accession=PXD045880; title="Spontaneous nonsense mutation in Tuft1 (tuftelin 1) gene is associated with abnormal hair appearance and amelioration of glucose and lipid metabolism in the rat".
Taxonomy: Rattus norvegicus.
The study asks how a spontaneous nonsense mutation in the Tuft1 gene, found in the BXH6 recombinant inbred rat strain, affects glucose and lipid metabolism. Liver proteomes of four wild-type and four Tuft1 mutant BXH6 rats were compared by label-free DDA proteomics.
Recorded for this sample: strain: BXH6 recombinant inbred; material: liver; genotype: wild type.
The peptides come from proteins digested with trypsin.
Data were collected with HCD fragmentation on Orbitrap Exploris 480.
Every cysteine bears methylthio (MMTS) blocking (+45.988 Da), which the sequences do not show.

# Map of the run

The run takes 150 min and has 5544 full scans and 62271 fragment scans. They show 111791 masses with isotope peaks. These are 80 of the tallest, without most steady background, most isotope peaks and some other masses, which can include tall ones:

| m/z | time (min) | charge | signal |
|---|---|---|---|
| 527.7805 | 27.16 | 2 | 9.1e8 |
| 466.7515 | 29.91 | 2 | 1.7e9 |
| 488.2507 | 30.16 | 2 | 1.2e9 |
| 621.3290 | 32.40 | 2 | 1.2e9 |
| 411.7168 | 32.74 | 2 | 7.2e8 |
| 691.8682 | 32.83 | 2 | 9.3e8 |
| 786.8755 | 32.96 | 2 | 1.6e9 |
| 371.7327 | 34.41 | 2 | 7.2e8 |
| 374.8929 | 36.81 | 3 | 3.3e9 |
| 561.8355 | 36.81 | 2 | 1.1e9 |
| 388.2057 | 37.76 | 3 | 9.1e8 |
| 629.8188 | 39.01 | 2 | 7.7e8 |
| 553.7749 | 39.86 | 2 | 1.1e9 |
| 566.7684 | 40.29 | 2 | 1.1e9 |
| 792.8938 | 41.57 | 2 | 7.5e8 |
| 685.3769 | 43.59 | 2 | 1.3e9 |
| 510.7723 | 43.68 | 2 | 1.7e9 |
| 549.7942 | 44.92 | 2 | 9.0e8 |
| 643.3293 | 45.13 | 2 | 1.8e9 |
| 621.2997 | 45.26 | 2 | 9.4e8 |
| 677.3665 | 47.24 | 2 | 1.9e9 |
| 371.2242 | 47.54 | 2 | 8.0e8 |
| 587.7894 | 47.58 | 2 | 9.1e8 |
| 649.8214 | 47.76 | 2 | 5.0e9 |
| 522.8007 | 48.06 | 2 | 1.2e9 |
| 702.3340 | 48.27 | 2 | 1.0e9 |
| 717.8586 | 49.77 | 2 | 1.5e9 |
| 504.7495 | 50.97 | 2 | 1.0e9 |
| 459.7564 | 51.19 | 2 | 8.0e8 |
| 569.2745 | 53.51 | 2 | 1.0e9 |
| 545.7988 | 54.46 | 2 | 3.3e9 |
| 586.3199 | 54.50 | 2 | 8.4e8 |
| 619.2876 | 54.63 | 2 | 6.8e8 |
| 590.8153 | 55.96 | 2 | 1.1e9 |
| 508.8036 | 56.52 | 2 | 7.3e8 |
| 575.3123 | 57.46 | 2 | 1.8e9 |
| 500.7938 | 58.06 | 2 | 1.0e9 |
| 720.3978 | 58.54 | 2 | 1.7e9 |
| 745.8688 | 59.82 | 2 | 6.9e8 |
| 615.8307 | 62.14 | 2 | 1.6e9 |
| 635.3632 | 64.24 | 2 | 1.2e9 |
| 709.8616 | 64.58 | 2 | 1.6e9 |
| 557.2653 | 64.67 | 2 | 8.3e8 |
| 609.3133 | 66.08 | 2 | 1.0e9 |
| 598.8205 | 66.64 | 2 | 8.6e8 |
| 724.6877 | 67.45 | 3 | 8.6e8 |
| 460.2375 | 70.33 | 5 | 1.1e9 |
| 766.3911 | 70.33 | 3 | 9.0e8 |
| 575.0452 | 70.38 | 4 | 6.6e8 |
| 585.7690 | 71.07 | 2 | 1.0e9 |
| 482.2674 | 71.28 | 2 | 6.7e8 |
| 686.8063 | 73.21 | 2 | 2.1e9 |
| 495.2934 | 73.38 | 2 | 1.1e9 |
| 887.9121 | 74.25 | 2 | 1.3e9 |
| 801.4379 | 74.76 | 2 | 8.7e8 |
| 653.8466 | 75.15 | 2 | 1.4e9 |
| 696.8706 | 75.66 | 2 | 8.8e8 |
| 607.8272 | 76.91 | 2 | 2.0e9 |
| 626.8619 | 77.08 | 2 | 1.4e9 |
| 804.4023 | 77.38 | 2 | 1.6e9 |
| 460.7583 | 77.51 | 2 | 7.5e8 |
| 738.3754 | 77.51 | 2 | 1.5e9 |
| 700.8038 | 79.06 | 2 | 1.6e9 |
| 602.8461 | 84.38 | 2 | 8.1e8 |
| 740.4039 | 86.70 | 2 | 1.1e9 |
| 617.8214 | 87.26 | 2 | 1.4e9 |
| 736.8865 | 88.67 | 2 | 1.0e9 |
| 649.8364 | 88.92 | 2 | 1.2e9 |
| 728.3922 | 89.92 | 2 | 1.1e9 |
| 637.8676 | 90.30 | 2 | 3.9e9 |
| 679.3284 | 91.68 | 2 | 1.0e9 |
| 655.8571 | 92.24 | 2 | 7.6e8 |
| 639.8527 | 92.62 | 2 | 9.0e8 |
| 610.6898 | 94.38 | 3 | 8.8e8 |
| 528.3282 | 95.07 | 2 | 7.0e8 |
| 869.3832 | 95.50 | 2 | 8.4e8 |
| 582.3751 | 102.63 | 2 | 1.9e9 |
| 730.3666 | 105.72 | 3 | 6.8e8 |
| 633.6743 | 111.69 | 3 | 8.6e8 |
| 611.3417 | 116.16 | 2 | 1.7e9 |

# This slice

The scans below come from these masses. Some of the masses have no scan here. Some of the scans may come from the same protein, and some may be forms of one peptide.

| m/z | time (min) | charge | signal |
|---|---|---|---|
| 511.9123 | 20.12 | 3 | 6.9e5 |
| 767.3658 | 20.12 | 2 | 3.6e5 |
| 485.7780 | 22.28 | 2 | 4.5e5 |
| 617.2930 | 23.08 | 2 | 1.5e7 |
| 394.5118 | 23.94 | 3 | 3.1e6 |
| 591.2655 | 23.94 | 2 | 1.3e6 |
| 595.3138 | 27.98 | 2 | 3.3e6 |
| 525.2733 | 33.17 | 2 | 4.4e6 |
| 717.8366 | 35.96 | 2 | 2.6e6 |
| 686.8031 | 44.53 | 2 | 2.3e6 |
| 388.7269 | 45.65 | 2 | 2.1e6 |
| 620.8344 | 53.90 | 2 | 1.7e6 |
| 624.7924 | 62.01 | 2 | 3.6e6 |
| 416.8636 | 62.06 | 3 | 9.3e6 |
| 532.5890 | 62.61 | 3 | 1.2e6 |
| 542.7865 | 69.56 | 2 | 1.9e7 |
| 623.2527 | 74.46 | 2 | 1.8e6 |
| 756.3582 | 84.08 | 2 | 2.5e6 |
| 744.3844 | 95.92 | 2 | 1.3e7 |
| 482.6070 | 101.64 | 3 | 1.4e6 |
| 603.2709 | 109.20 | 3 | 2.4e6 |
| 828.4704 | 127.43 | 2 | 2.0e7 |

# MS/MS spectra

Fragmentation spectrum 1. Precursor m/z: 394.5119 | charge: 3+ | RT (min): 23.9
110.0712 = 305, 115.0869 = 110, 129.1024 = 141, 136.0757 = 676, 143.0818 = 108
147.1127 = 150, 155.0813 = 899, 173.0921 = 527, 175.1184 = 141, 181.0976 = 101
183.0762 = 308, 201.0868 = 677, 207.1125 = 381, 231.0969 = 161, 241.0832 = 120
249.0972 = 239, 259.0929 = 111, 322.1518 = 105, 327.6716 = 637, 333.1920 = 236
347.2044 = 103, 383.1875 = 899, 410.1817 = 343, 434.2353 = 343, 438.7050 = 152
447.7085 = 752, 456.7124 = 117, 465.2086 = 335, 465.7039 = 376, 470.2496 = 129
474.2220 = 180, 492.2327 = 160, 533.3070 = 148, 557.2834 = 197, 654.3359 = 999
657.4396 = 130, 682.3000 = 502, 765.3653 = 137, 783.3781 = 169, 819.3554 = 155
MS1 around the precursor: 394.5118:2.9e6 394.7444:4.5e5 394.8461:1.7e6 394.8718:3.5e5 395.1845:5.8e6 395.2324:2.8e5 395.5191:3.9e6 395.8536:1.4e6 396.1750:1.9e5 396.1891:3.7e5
Annotated peaks:
- 110.0712: imm(H)
- 136.0757: imm(Y)
- 175.1184: y1
- 207.1125: a2
- 347.2044: y3
- 410.1817: y7(2+)
- 434.2353: y4
- 465.2086: y8-H2O(2+)
- 465.7039: y8-NH3(2+)
- 474.2220: y8(2+)
- 533.3070: y5
- 682.3000: y6
- 819.3554: y7
Call: AYQHCVSTAR
Confidence: confident, 99%
Probably co-isolated: EAAEEPSHWK, charge 3, m/z 395.18; its peaks: y1 147.1127, b2 201.0868, y2 333.1920, y3 470.2496, y4 557.2834, y5 654.3359, y6 783.3781

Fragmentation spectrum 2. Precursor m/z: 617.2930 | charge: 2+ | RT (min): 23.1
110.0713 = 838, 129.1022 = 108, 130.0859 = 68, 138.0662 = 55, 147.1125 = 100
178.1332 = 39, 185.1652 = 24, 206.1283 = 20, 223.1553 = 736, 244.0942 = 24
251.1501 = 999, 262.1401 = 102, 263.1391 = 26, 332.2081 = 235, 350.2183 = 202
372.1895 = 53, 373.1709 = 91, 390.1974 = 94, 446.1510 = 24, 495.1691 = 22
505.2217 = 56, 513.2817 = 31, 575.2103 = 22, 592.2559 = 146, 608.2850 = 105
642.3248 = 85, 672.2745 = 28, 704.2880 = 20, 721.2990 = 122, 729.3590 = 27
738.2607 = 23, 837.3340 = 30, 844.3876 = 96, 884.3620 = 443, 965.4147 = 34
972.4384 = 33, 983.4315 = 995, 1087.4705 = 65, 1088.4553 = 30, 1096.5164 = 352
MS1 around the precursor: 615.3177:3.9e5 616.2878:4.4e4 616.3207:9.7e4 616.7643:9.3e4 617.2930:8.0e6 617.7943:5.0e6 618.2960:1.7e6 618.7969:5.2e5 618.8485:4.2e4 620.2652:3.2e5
Annotated peaks:
- 110.0713: imm(H)
- 129.1022: y1-H2O
- 130.0859: y1-NH3
- 147.1125: y1
- 223.1553: a2
- 244.0942: int(DQ)
- 251.1501: b2
- 262.1401: y2
- 263.1391: int(VY)
- 332.2081: b3-H2O
- 350.2183: b3
- 372.1895: y3-H2O
- 373.1709: y3-NH3
- 390.1974: y3
- 446.1510: int(SDQD)
- 495.1691: int(YESD)
- 505.2217: y4
- 513.2817: b4
- 592.2559: y5
- 608.2850: parent-H2O(2+)
- 642.3248: b5
- 721.2990: y6
- 729.3590: b6
- 844.3876: b7
- 884.3620: y7
- 965.4147: y8-H2O
- 972.4384: b8
- 983.4315: y8
- 1087.4705: b9
- 1096.5164: y9
Call: HLVYESDQDK
Confidence: confident, 99%

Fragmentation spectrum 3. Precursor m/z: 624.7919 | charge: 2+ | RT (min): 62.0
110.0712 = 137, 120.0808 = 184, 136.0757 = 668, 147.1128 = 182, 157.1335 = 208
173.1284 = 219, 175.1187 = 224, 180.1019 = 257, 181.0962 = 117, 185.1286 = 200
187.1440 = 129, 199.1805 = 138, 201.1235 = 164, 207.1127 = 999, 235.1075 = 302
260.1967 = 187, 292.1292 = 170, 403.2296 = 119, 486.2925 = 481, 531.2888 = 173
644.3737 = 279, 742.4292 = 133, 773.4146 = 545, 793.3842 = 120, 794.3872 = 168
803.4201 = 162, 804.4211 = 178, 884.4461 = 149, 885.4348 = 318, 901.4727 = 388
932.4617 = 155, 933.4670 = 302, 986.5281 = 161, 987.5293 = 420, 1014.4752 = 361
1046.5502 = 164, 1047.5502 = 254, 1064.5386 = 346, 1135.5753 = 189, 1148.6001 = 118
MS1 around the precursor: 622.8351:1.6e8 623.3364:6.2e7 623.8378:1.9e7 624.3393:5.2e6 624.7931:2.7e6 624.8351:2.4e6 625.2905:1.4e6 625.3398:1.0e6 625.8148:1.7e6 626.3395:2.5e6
Annotated peaks:
- 110.0712: imm(H)
- 120.0808: imm(F)
- 147.1128: y1
- 207.1127: a2
- 235.1075: b2
- 260.1967: y2
- 486.2925: y4
- 885.4348: y7
- 1014.4752: y8
Call: SFECLHPEIK
Confidence: confident, 99%
Probably co-isolated: IM[Oxidation]GTSPLQIDR, charge 2, m/z 623.83; its peaks: y1 175.1187, y3 403.2296, y4 531.2888, y5 644.3737, y9 986.5281

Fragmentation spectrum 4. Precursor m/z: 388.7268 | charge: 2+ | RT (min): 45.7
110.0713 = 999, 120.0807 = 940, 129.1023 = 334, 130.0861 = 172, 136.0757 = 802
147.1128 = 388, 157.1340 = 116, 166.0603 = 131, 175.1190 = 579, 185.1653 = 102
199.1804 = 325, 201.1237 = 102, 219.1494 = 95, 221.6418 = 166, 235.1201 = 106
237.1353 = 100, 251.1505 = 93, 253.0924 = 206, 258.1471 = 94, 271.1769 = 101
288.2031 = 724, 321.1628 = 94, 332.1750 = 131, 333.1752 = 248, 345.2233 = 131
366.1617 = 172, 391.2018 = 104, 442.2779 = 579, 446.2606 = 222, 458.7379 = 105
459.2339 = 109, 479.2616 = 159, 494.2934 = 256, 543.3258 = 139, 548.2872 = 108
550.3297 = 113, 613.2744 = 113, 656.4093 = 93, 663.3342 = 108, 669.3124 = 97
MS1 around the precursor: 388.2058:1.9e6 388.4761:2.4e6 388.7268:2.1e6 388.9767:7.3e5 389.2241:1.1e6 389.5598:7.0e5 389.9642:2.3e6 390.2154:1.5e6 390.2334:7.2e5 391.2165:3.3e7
Annotated peaks:
- 120.0807: imm(F)
- 175.1190: y1
- 221.6418: y4(2+)
- 271.1769: y2-NH3
- 288.2031: y2
- 345.2233: y3
- 442.2779: y4
Call: VSFPGLR isolated at M+1
Confidence: unlikely, 25%
Lower-ranked matches: HPPLGQK (unlikely, 20%); something unlisted (possible, 55%)

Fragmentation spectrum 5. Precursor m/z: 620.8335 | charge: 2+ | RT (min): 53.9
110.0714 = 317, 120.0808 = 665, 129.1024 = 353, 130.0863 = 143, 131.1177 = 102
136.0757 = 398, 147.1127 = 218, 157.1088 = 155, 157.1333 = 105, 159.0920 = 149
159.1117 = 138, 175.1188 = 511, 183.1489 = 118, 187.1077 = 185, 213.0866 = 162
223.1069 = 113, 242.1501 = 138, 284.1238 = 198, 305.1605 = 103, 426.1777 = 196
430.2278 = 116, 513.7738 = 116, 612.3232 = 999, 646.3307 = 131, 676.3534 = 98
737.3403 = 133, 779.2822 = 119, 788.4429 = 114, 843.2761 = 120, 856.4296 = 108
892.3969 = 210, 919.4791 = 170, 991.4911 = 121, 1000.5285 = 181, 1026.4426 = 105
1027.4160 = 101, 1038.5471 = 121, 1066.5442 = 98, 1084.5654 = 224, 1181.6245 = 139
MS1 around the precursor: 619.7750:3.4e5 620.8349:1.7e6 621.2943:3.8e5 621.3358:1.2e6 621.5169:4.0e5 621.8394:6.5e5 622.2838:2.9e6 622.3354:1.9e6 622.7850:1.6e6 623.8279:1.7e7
Annotated peaks:
- 120.0808: imm(F)
- 136.0757: imm(Y)
- 157.1088: y1-H2O
- 175.1188: y1
- 242.1501: int(LQ)
- 305.1605: y5(2+)
- 612.3232: parent-NH3(2+)
- 788.4429: b7
- 919.4791: b8
- 1038.5471: a9
- 1066.5442: b9
- 1084.5654: y9
Call: RYLQAVGMFR
Confidence: confident, 99%

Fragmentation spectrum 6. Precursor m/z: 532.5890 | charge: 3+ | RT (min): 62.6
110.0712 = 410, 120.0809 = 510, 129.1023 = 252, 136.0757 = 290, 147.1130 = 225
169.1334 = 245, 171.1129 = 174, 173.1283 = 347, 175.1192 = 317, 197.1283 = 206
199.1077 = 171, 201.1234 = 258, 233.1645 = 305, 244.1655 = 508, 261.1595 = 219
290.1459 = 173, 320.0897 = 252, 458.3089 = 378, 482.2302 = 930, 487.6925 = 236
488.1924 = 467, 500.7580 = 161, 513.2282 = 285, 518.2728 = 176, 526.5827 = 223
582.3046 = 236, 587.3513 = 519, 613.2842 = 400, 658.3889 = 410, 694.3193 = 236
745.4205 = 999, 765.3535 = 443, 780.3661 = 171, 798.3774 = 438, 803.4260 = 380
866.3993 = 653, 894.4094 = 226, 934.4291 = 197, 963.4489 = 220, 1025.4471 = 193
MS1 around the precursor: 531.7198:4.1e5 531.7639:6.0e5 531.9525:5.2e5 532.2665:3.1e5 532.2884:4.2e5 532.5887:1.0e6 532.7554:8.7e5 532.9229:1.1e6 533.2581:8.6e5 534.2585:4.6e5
Annotated peaks:
- 110.0712: imm(H)
- 129.1023: y1-H2O
- 147.1130: y1
- 244.1655: y2
- 513.2282: y8(2+)
- 526.5827: parent-H2O(3+)
- 613.2842: y10(2+)
- 780.3661: y6
- 798.3774: b7-H2O
- 894.4094: y7
- 1025.4471: y8
Call: QEISIMNCLHHPK
Confidence: confident, 99%

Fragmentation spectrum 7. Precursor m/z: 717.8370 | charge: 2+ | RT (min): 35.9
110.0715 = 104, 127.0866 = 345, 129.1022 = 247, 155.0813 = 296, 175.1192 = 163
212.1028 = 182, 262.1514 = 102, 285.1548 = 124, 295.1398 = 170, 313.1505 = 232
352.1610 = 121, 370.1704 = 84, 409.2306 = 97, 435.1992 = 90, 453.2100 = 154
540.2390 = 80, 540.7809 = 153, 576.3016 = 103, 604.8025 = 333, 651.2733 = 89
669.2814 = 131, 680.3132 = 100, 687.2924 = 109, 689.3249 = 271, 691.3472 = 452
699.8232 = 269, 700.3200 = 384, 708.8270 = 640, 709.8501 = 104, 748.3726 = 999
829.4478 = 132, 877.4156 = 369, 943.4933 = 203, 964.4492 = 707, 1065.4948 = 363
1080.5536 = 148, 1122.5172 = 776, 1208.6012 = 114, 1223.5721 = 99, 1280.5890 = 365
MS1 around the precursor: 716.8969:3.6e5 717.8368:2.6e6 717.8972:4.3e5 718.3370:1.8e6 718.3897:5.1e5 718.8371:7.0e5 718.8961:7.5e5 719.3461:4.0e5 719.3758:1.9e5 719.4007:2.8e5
Annotated peaks:
- 127.0866: a2
- 155.0813: b2
- 175.1192: y1
- 212.1028: b3
- 262.1514: y2
- 285.1548: a4
- 295.1398: b4-H2O
- 313.1505: b4
- 352.1610: b5-H2O
- 370.1704: b5
- 453.2100: b6-H2O
- 540.2390: b7-H2O
- 669.2814: b8-H2O
- 680.3132: y15-H2O(2+)
- 687.2924: b8
- 689.3249: y15(2+)
- 691.3472: y7
- 708.8270: parent-H2O(2+)
- 748.3726: y8
- 877.4156: y9
- 964.4492: y10
- 1065.4948: y11
- 1122.5172: y12
- 1223.5721: y13
- 1280.5890: y14
Call: GPGTGTSEGPGGAFSR
Confidence: confident, 99%

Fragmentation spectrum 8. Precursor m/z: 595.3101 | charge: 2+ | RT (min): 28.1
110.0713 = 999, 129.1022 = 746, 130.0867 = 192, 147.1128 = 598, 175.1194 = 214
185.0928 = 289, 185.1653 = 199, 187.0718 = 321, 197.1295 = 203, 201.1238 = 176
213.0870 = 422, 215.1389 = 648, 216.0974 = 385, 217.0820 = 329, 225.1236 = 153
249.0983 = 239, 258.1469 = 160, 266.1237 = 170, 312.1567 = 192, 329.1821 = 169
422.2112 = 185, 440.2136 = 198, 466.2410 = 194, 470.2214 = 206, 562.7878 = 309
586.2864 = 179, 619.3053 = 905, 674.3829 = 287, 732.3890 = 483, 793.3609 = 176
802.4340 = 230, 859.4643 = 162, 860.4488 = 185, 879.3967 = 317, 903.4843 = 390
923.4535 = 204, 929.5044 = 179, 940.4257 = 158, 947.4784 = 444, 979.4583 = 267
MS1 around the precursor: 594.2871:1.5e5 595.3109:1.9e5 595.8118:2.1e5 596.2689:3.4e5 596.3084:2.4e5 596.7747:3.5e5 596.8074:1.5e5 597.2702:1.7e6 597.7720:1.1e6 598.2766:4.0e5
Annotated peaks:
- 129.1022: y1-H2O
- 130.0867: y1-NH3
- 147.1128: y1
- 215.1389: a2
- 225.1236: b2-H2O
- 258.1469: y2-NH3
- 312.1567: b3-H2O
- 329.1821: int(LSQ)
- 422.2112: y7-NH3(2+)
- 440.2136: b4-H2O
- 619.3053: y5
- 732.3890: y6
- 860.4488: y7
- 947.4784: y8
Call: ELSQISQEQK
Confidence: confident, 99%

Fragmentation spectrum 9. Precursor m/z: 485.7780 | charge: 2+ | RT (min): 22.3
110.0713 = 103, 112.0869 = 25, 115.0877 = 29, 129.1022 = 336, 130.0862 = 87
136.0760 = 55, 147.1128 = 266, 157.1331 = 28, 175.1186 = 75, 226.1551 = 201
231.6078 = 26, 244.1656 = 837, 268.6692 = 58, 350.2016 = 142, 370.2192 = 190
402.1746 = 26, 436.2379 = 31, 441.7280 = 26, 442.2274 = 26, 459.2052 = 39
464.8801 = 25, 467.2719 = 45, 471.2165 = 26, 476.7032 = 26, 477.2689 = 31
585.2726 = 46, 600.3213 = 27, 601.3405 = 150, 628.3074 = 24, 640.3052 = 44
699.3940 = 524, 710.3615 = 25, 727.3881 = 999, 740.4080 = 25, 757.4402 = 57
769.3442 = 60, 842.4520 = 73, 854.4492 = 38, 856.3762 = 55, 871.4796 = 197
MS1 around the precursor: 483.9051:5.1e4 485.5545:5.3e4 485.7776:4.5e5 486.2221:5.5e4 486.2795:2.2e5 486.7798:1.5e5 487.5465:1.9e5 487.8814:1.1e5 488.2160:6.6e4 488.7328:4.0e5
Annotated peaks:
- 112.0869: imm(R-NH3)
- 129.1022: y1-H2O
- 130.0862: y1-NH3
- 136.0760: imm(Y)
- 147.1128: y1
- 226.1551: y2-H2O
- 244.1656: y2
- 370.2192: b3
- 436.2379: y7(2+)
- 467.2719: b4
- 477.2689: parent-NH3(2+)
- 601.3405: y5
- 699.3940: a6
- 710.3615: b6-NH3
- 727.3881: b6
- 740.4080: y6-NH3
- 757.4402: y6
- 854.4492: y7-NH3
- 871.4796: y7
Call: VNRPPYPK
Confidence: confident, 99%

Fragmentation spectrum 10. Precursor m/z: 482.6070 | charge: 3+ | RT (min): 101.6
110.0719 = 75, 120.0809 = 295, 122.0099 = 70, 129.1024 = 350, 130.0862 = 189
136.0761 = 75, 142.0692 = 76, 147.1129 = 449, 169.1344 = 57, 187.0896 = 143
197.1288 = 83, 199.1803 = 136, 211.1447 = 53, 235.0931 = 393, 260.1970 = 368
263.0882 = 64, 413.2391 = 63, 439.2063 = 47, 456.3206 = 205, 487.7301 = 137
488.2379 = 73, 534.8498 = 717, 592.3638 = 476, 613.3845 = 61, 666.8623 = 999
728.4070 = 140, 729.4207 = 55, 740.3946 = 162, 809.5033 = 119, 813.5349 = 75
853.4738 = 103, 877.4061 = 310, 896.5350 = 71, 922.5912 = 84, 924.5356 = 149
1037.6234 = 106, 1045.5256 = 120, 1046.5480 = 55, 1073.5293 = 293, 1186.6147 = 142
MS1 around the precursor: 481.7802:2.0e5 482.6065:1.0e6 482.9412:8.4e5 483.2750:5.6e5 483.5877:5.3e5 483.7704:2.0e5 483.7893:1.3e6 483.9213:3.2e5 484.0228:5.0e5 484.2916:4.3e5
Annotated peaks:
- 120.0809: imm(F)
- 129.1024: y1-H2O
- 130.0862: y1-NH3
- 147.1129: y1
- 169.1344: int(PV-CO)
- 197.1288: int(PV)
- 211.1447: int(LP)
- 235.0931: a2
- 260.1970: y2
- 263.0882: b2
- 439.2063: b7(2+)
- 456.3206: y4
- 534.8498: y9(2+)
- 592.3638: y10(2+)
- 666.8623: y11(2+)
- 877.4061: b7
- 1186.6147: b10
Call: LCDVRPFLPVLK
Confidence: confident, 99%

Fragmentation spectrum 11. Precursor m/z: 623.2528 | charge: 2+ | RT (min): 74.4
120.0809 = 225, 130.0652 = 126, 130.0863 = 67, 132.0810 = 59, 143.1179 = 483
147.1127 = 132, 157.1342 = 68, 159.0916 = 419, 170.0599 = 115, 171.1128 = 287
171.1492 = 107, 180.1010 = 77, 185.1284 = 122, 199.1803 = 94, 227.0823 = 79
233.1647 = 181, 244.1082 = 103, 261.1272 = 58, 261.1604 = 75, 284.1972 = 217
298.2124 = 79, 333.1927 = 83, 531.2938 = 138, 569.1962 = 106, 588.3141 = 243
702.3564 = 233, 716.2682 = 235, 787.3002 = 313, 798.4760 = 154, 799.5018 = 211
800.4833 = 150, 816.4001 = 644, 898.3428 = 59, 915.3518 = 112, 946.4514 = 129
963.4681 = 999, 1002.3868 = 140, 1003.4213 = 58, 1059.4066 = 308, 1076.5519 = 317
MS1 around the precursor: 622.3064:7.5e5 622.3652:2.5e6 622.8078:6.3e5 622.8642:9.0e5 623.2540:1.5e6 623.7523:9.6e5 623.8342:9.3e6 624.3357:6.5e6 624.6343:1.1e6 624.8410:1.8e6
Annotated peaks:
- 120.0809: imm(F)
- 159.0916: imm(W)
- 244.1082: b2
- 569.1962: y4
- 716.2682: y5
- 787.3002: y6
- 898.3428: y7-NH3
- 915.3518: y7
- 1002.3868: y8
- 1059.4066: y9
Call: WGSQAFCNMR
Confidence: confident, 99%
Probably co-isolated: GIIFNNGPTWK, charge 2, m/z 623.83; its peaks: y1 147.1127, b2 171.1128, b3 284.1972, y2 333.1927, y5 588.3141, y6 702.3564, y7 816.4001, y8 963.4681, y9 1076.5519

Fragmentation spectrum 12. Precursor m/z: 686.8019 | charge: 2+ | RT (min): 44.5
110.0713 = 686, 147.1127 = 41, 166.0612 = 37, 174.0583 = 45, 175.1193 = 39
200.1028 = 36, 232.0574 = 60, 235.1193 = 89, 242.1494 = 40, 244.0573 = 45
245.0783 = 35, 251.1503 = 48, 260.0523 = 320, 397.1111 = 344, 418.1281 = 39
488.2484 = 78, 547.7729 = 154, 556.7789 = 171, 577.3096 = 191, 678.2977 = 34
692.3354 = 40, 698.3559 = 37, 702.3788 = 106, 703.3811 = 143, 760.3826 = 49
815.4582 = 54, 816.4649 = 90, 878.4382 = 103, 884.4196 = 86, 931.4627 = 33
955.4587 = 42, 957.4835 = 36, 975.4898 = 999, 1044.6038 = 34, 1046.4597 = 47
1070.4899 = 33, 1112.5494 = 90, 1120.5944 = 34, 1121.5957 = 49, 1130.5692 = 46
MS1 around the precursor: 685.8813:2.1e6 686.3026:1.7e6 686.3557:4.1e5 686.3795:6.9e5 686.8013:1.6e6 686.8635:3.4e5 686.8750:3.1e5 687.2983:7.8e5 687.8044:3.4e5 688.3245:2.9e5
Annotated peaks:
- 110.0713: imm(H)
- 174.0583: b1
- 175.1193: y1
- 418.1281: b3
- 698.3559: y6
- 884.4196: y8
- 955.4587: y9
- 1070.4899: y10
Call: [Acetyl]-MEDAGEDASIHR
Confidence: probable, 90%

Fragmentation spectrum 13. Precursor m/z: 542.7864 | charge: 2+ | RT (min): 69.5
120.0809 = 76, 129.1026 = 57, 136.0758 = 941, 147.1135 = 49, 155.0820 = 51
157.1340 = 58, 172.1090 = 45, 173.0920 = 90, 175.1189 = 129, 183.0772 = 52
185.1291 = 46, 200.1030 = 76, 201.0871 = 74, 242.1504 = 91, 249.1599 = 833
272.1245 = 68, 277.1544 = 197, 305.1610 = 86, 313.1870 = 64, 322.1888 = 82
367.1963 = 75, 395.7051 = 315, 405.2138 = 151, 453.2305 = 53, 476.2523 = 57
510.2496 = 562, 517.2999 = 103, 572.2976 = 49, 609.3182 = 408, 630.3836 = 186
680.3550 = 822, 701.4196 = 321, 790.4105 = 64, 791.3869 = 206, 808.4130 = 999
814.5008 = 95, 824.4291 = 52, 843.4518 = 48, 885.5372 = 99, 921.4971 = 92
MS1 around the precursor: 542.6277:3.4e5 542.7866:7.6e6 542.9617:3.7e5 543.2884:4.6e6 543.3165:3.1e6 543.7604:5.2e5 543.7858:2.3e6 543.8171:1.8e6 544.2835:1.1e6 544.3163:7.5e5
Annotated peaks:
- 120.0809: imm(F)
- 136.0758: imm(Y)
- 172.1090: int(QA-CO)
- 175.1189: y1
- 200.1030: int(QA)
- 242.1504: int(LQ)
- 249.1599: a2
- 277.1544: b2
- 305.1610: y5(2+)
- 313.1870: int(LQA)
- 322.1888: y2
- 405.2138: b3
- 453.2305: y3
- 476.2523: b4
- 510.2496: y4
- 609.3182: y5
- 680.3550: y6
- 791.3869: y7-NH3
- 808.4130: y7
- 921.4971: y8
Call: YLQAVGMFR
Confidence: confident, 99%
Probably co-isolated: EAALALAEGLK, charge 2, m/z 543.32; its peaks: y1 147.1135, b2 201.0871, b3 272.1245, y5 517.2999, y6 630.3836, y7 701.4196, y8 814.5008, y9 885.5372

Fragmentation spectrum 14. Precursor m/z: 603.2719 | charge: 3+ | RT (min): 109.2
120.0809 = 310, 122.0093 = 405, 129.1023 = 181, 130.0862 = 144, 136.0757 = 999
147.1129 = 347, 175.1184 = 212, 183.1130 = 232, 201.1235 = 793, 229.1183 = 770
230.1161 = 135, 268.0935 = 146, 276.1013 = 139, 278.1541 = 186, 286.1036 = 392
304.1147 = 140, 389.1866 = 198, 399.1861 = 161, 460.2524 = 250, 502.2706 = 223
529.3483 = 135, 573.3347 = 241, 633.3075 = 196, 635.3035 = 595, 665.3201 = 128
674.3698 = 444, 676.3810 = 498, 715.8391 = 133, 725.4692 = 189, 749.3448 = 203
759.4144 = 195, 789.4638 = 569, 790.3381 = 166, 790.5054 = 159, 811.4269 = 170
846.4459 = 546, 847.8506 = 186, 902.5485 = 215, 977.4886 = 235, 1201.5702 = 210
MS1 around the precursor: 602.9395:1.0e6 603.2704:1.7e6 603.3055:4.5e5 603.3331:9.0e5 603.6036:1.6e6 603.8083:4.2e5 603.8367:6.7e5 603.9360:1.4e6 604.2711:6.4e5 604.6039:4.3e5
Annotated peaks:
- 129.1023: y1-H2O
- 130.0862: y1-NH3
- 147.1129: y1
- 201.1235: a2
- 229.1183: b2
- 278.1541: y2
- 665.3201: y10(2+)
- 674.3698: y5
- 715.8391: y11(2+)
- 790.3381: y12(2+)
- 811.4269: y6
- 847.8506: y13(2+)
- 1201.5702: y9
Call: LDCTQCLQHPWLMK
Confidence: probable, 90%

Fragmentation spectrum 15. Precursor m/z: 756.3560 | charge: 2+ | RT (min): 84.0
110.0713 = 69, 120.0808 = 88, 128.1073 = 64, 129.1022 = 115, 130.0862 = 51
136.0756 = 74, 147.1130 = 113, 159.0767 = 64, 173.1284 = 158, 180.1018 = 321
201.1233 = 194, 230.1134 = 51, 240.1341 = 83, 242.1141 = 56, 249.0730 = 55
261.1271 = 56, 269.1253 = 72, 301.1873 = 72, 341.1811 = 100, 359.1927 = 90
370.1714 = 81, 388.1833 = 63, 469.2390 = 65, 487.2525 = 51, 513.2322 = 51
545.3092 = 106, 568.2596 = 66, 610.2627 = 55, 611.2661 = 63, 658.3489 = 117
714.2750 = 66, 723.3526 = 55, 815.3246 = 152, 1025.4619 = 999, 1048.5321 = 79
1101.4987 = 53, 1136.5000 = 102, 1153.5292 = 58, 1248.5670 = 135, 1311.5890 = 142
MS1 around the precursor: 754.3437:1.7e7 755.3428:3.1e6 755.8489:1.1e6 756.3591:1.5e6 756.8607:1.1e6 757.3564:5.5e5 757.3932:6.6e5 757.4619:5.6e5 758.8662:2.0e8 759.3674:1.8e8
Annotated peaks:
- 129.1022: y1-H2O
- 130.0862: y1-NH3
- 147.1130: y1
- 159.0767: int(TG)
- 173.1284: a2
- 201.1233: b2
- 230.1134: int(TQ)
- 240.1341: b3-H2O
- 261.1271: y2-NH3
- 341.1811: b4-H2O
- 359.1927: b4
- 388.1833: int(TGTQ)
- 469.2390: b5-H2O
- 487.2525: b5
- 513.2322: y8(2+)
- 568.2596: y9-H2O(2+)
- 714.2750: y5
- 815.3246: y6
- 1025.4619: y8
- 1136.5000: y9-NH3
- 1153.5292: y9
- 1311.5890: y11
Call: VTGTQPITCTWMK
Confidence: confident, 99%

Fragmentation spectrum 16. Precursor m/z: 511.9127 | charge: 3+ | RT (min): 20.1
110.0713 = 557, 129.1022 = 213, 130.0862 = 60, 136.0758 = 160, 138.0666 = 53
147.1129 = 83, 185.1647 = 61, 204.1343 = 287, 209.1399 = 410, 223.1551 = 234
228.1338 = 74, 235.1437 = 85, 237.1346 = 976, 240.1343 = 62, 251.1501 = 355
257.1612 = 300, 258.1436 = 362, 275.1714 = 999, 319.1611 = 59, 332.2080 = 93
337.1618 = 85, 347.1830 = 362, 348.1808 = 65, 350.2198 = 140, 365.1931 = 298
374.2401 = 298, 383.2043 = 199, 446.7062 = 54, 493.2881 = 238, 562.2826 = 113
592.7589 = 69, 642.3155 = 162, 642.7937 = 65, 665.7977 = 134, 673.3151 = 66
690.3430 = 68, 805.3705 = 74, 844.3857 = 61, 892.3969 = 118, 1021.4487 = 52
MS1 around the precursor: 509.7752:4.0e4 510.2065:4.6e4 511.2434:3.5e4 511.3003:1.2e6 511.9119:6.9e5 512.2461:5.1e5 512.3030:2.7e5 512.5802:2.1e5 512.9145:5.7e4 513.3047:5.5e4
Against scan 2, the neutral mass is about 300.14 Da heavier. The peaks in common include that scan's b2, b3, b5, b7 and y1. Moved by the same mass: scan 2's y2 to 562.2826 (y5 here), y3 to 690.3430 (y6 here), y4 to 805.3705 (y7 here), y5 to 892.3969 (y8 here), y6 to 1021.4487 (y9 here).
Annotated peaks:
- 110.0713: imm(H)
- 129.1022: y1-H2O
- 130.0862: y1-NH3
- 136.0758: imm(Y)
- 147.1129: y1
- 204.1343: y2
- 223.1551: a2
- 251.1501: b2
- 319.1611: y3
- 332.2080: b3-H2O
- 337.1618: y6-NH3(2+)
- 350.2198: b3
- 446.7062: y8(2+)
- 562.2826: y5
- 592.7589: y10(2+)
- 642.3155: b5
- 665.7977: b11(2+)
- 673.3151: y6-NH3
- 690.3430: y6
- 805.3705: y7
- 844.3857: b7
- 892.3969: y8
- 1021.4487: y9
Call: HLVYESDQDKDGK
Confidence: confident, 99%

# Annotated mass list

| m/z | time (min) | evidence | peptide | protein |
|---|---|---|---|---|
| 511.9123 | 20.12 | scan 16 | HLVYESDQDKDGK | Calu |
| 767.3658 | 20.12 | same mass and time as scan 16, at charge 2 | HLVYESDQDKDGK | Calu |
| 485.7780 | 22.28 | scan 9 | VNRPPYPK | Lcp1 |
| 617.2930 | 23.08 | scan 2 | HLVYESDQDK | Calu |
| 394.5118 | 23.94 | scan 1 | AYQHCVSTAR | Chchd6 |
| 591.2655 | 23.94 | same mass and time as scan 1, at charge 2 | AYQHCVSTAR | Chchd6 |
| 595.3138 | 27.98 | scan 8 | ELSQISQEQK | Cgnl1 |
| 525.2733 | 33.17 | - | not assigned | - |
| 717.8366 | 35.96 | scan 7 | GPGTGTSEGPGGAFSR | Washc1 |
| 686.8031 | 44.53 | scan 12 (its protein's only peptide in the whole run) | [Acetyl]-MEDAGEDASIHR | Dhx38 (rests on one peptide) |
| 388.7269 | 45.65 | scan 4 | VSFPGLR isolated at M+1 (only a guess) | - |
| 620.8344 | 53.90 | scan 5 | RYLQAVGMFR | Aco1 |
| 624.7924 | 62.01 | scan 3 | SFECLHPEIK | Cfi |
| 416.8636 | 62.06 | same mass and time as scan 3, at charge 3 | SFECLHPEIK | Cfi |
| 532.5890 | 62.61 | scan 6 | QEISIMNCLHHPK | Mylk |
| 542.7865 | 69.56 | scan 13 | YLQAVGMFR | Aco1 |
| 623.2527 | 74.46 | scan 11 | WGSQAFCNMR | Aco1 |
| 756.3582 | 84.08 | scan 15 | VTGTQPITCTWMK | Mylk |
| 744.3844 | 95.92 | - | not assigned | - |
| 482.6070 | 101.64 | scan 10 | LCDVRPFLPVLK | Pik3cb |
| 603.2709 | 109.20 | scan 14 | LDCTQCLQHPWLMK | Mylk |
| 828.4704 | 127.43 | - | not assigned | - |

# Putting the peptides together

- Scans 2 and 16: 2 peptides of Calumenin (Calu, G3V6S3). These scans cover residues 272-284 of its 315 residues.
- Scans 5, 11 and 13: 3 peptides of Cytoplasmic aconitate hydratase (Aco1, Q63270). These scans cover residues 159-168 and 335-344 of its 889 residues.
- Scans 6, 14 and 15: 3 peptides of Myosin light chain kinase, smooth muscle (Mylk, D3ZFU9). These scans cover residues 1304-1316, 1551-1563 and 1751-1764 of its 1961 residues.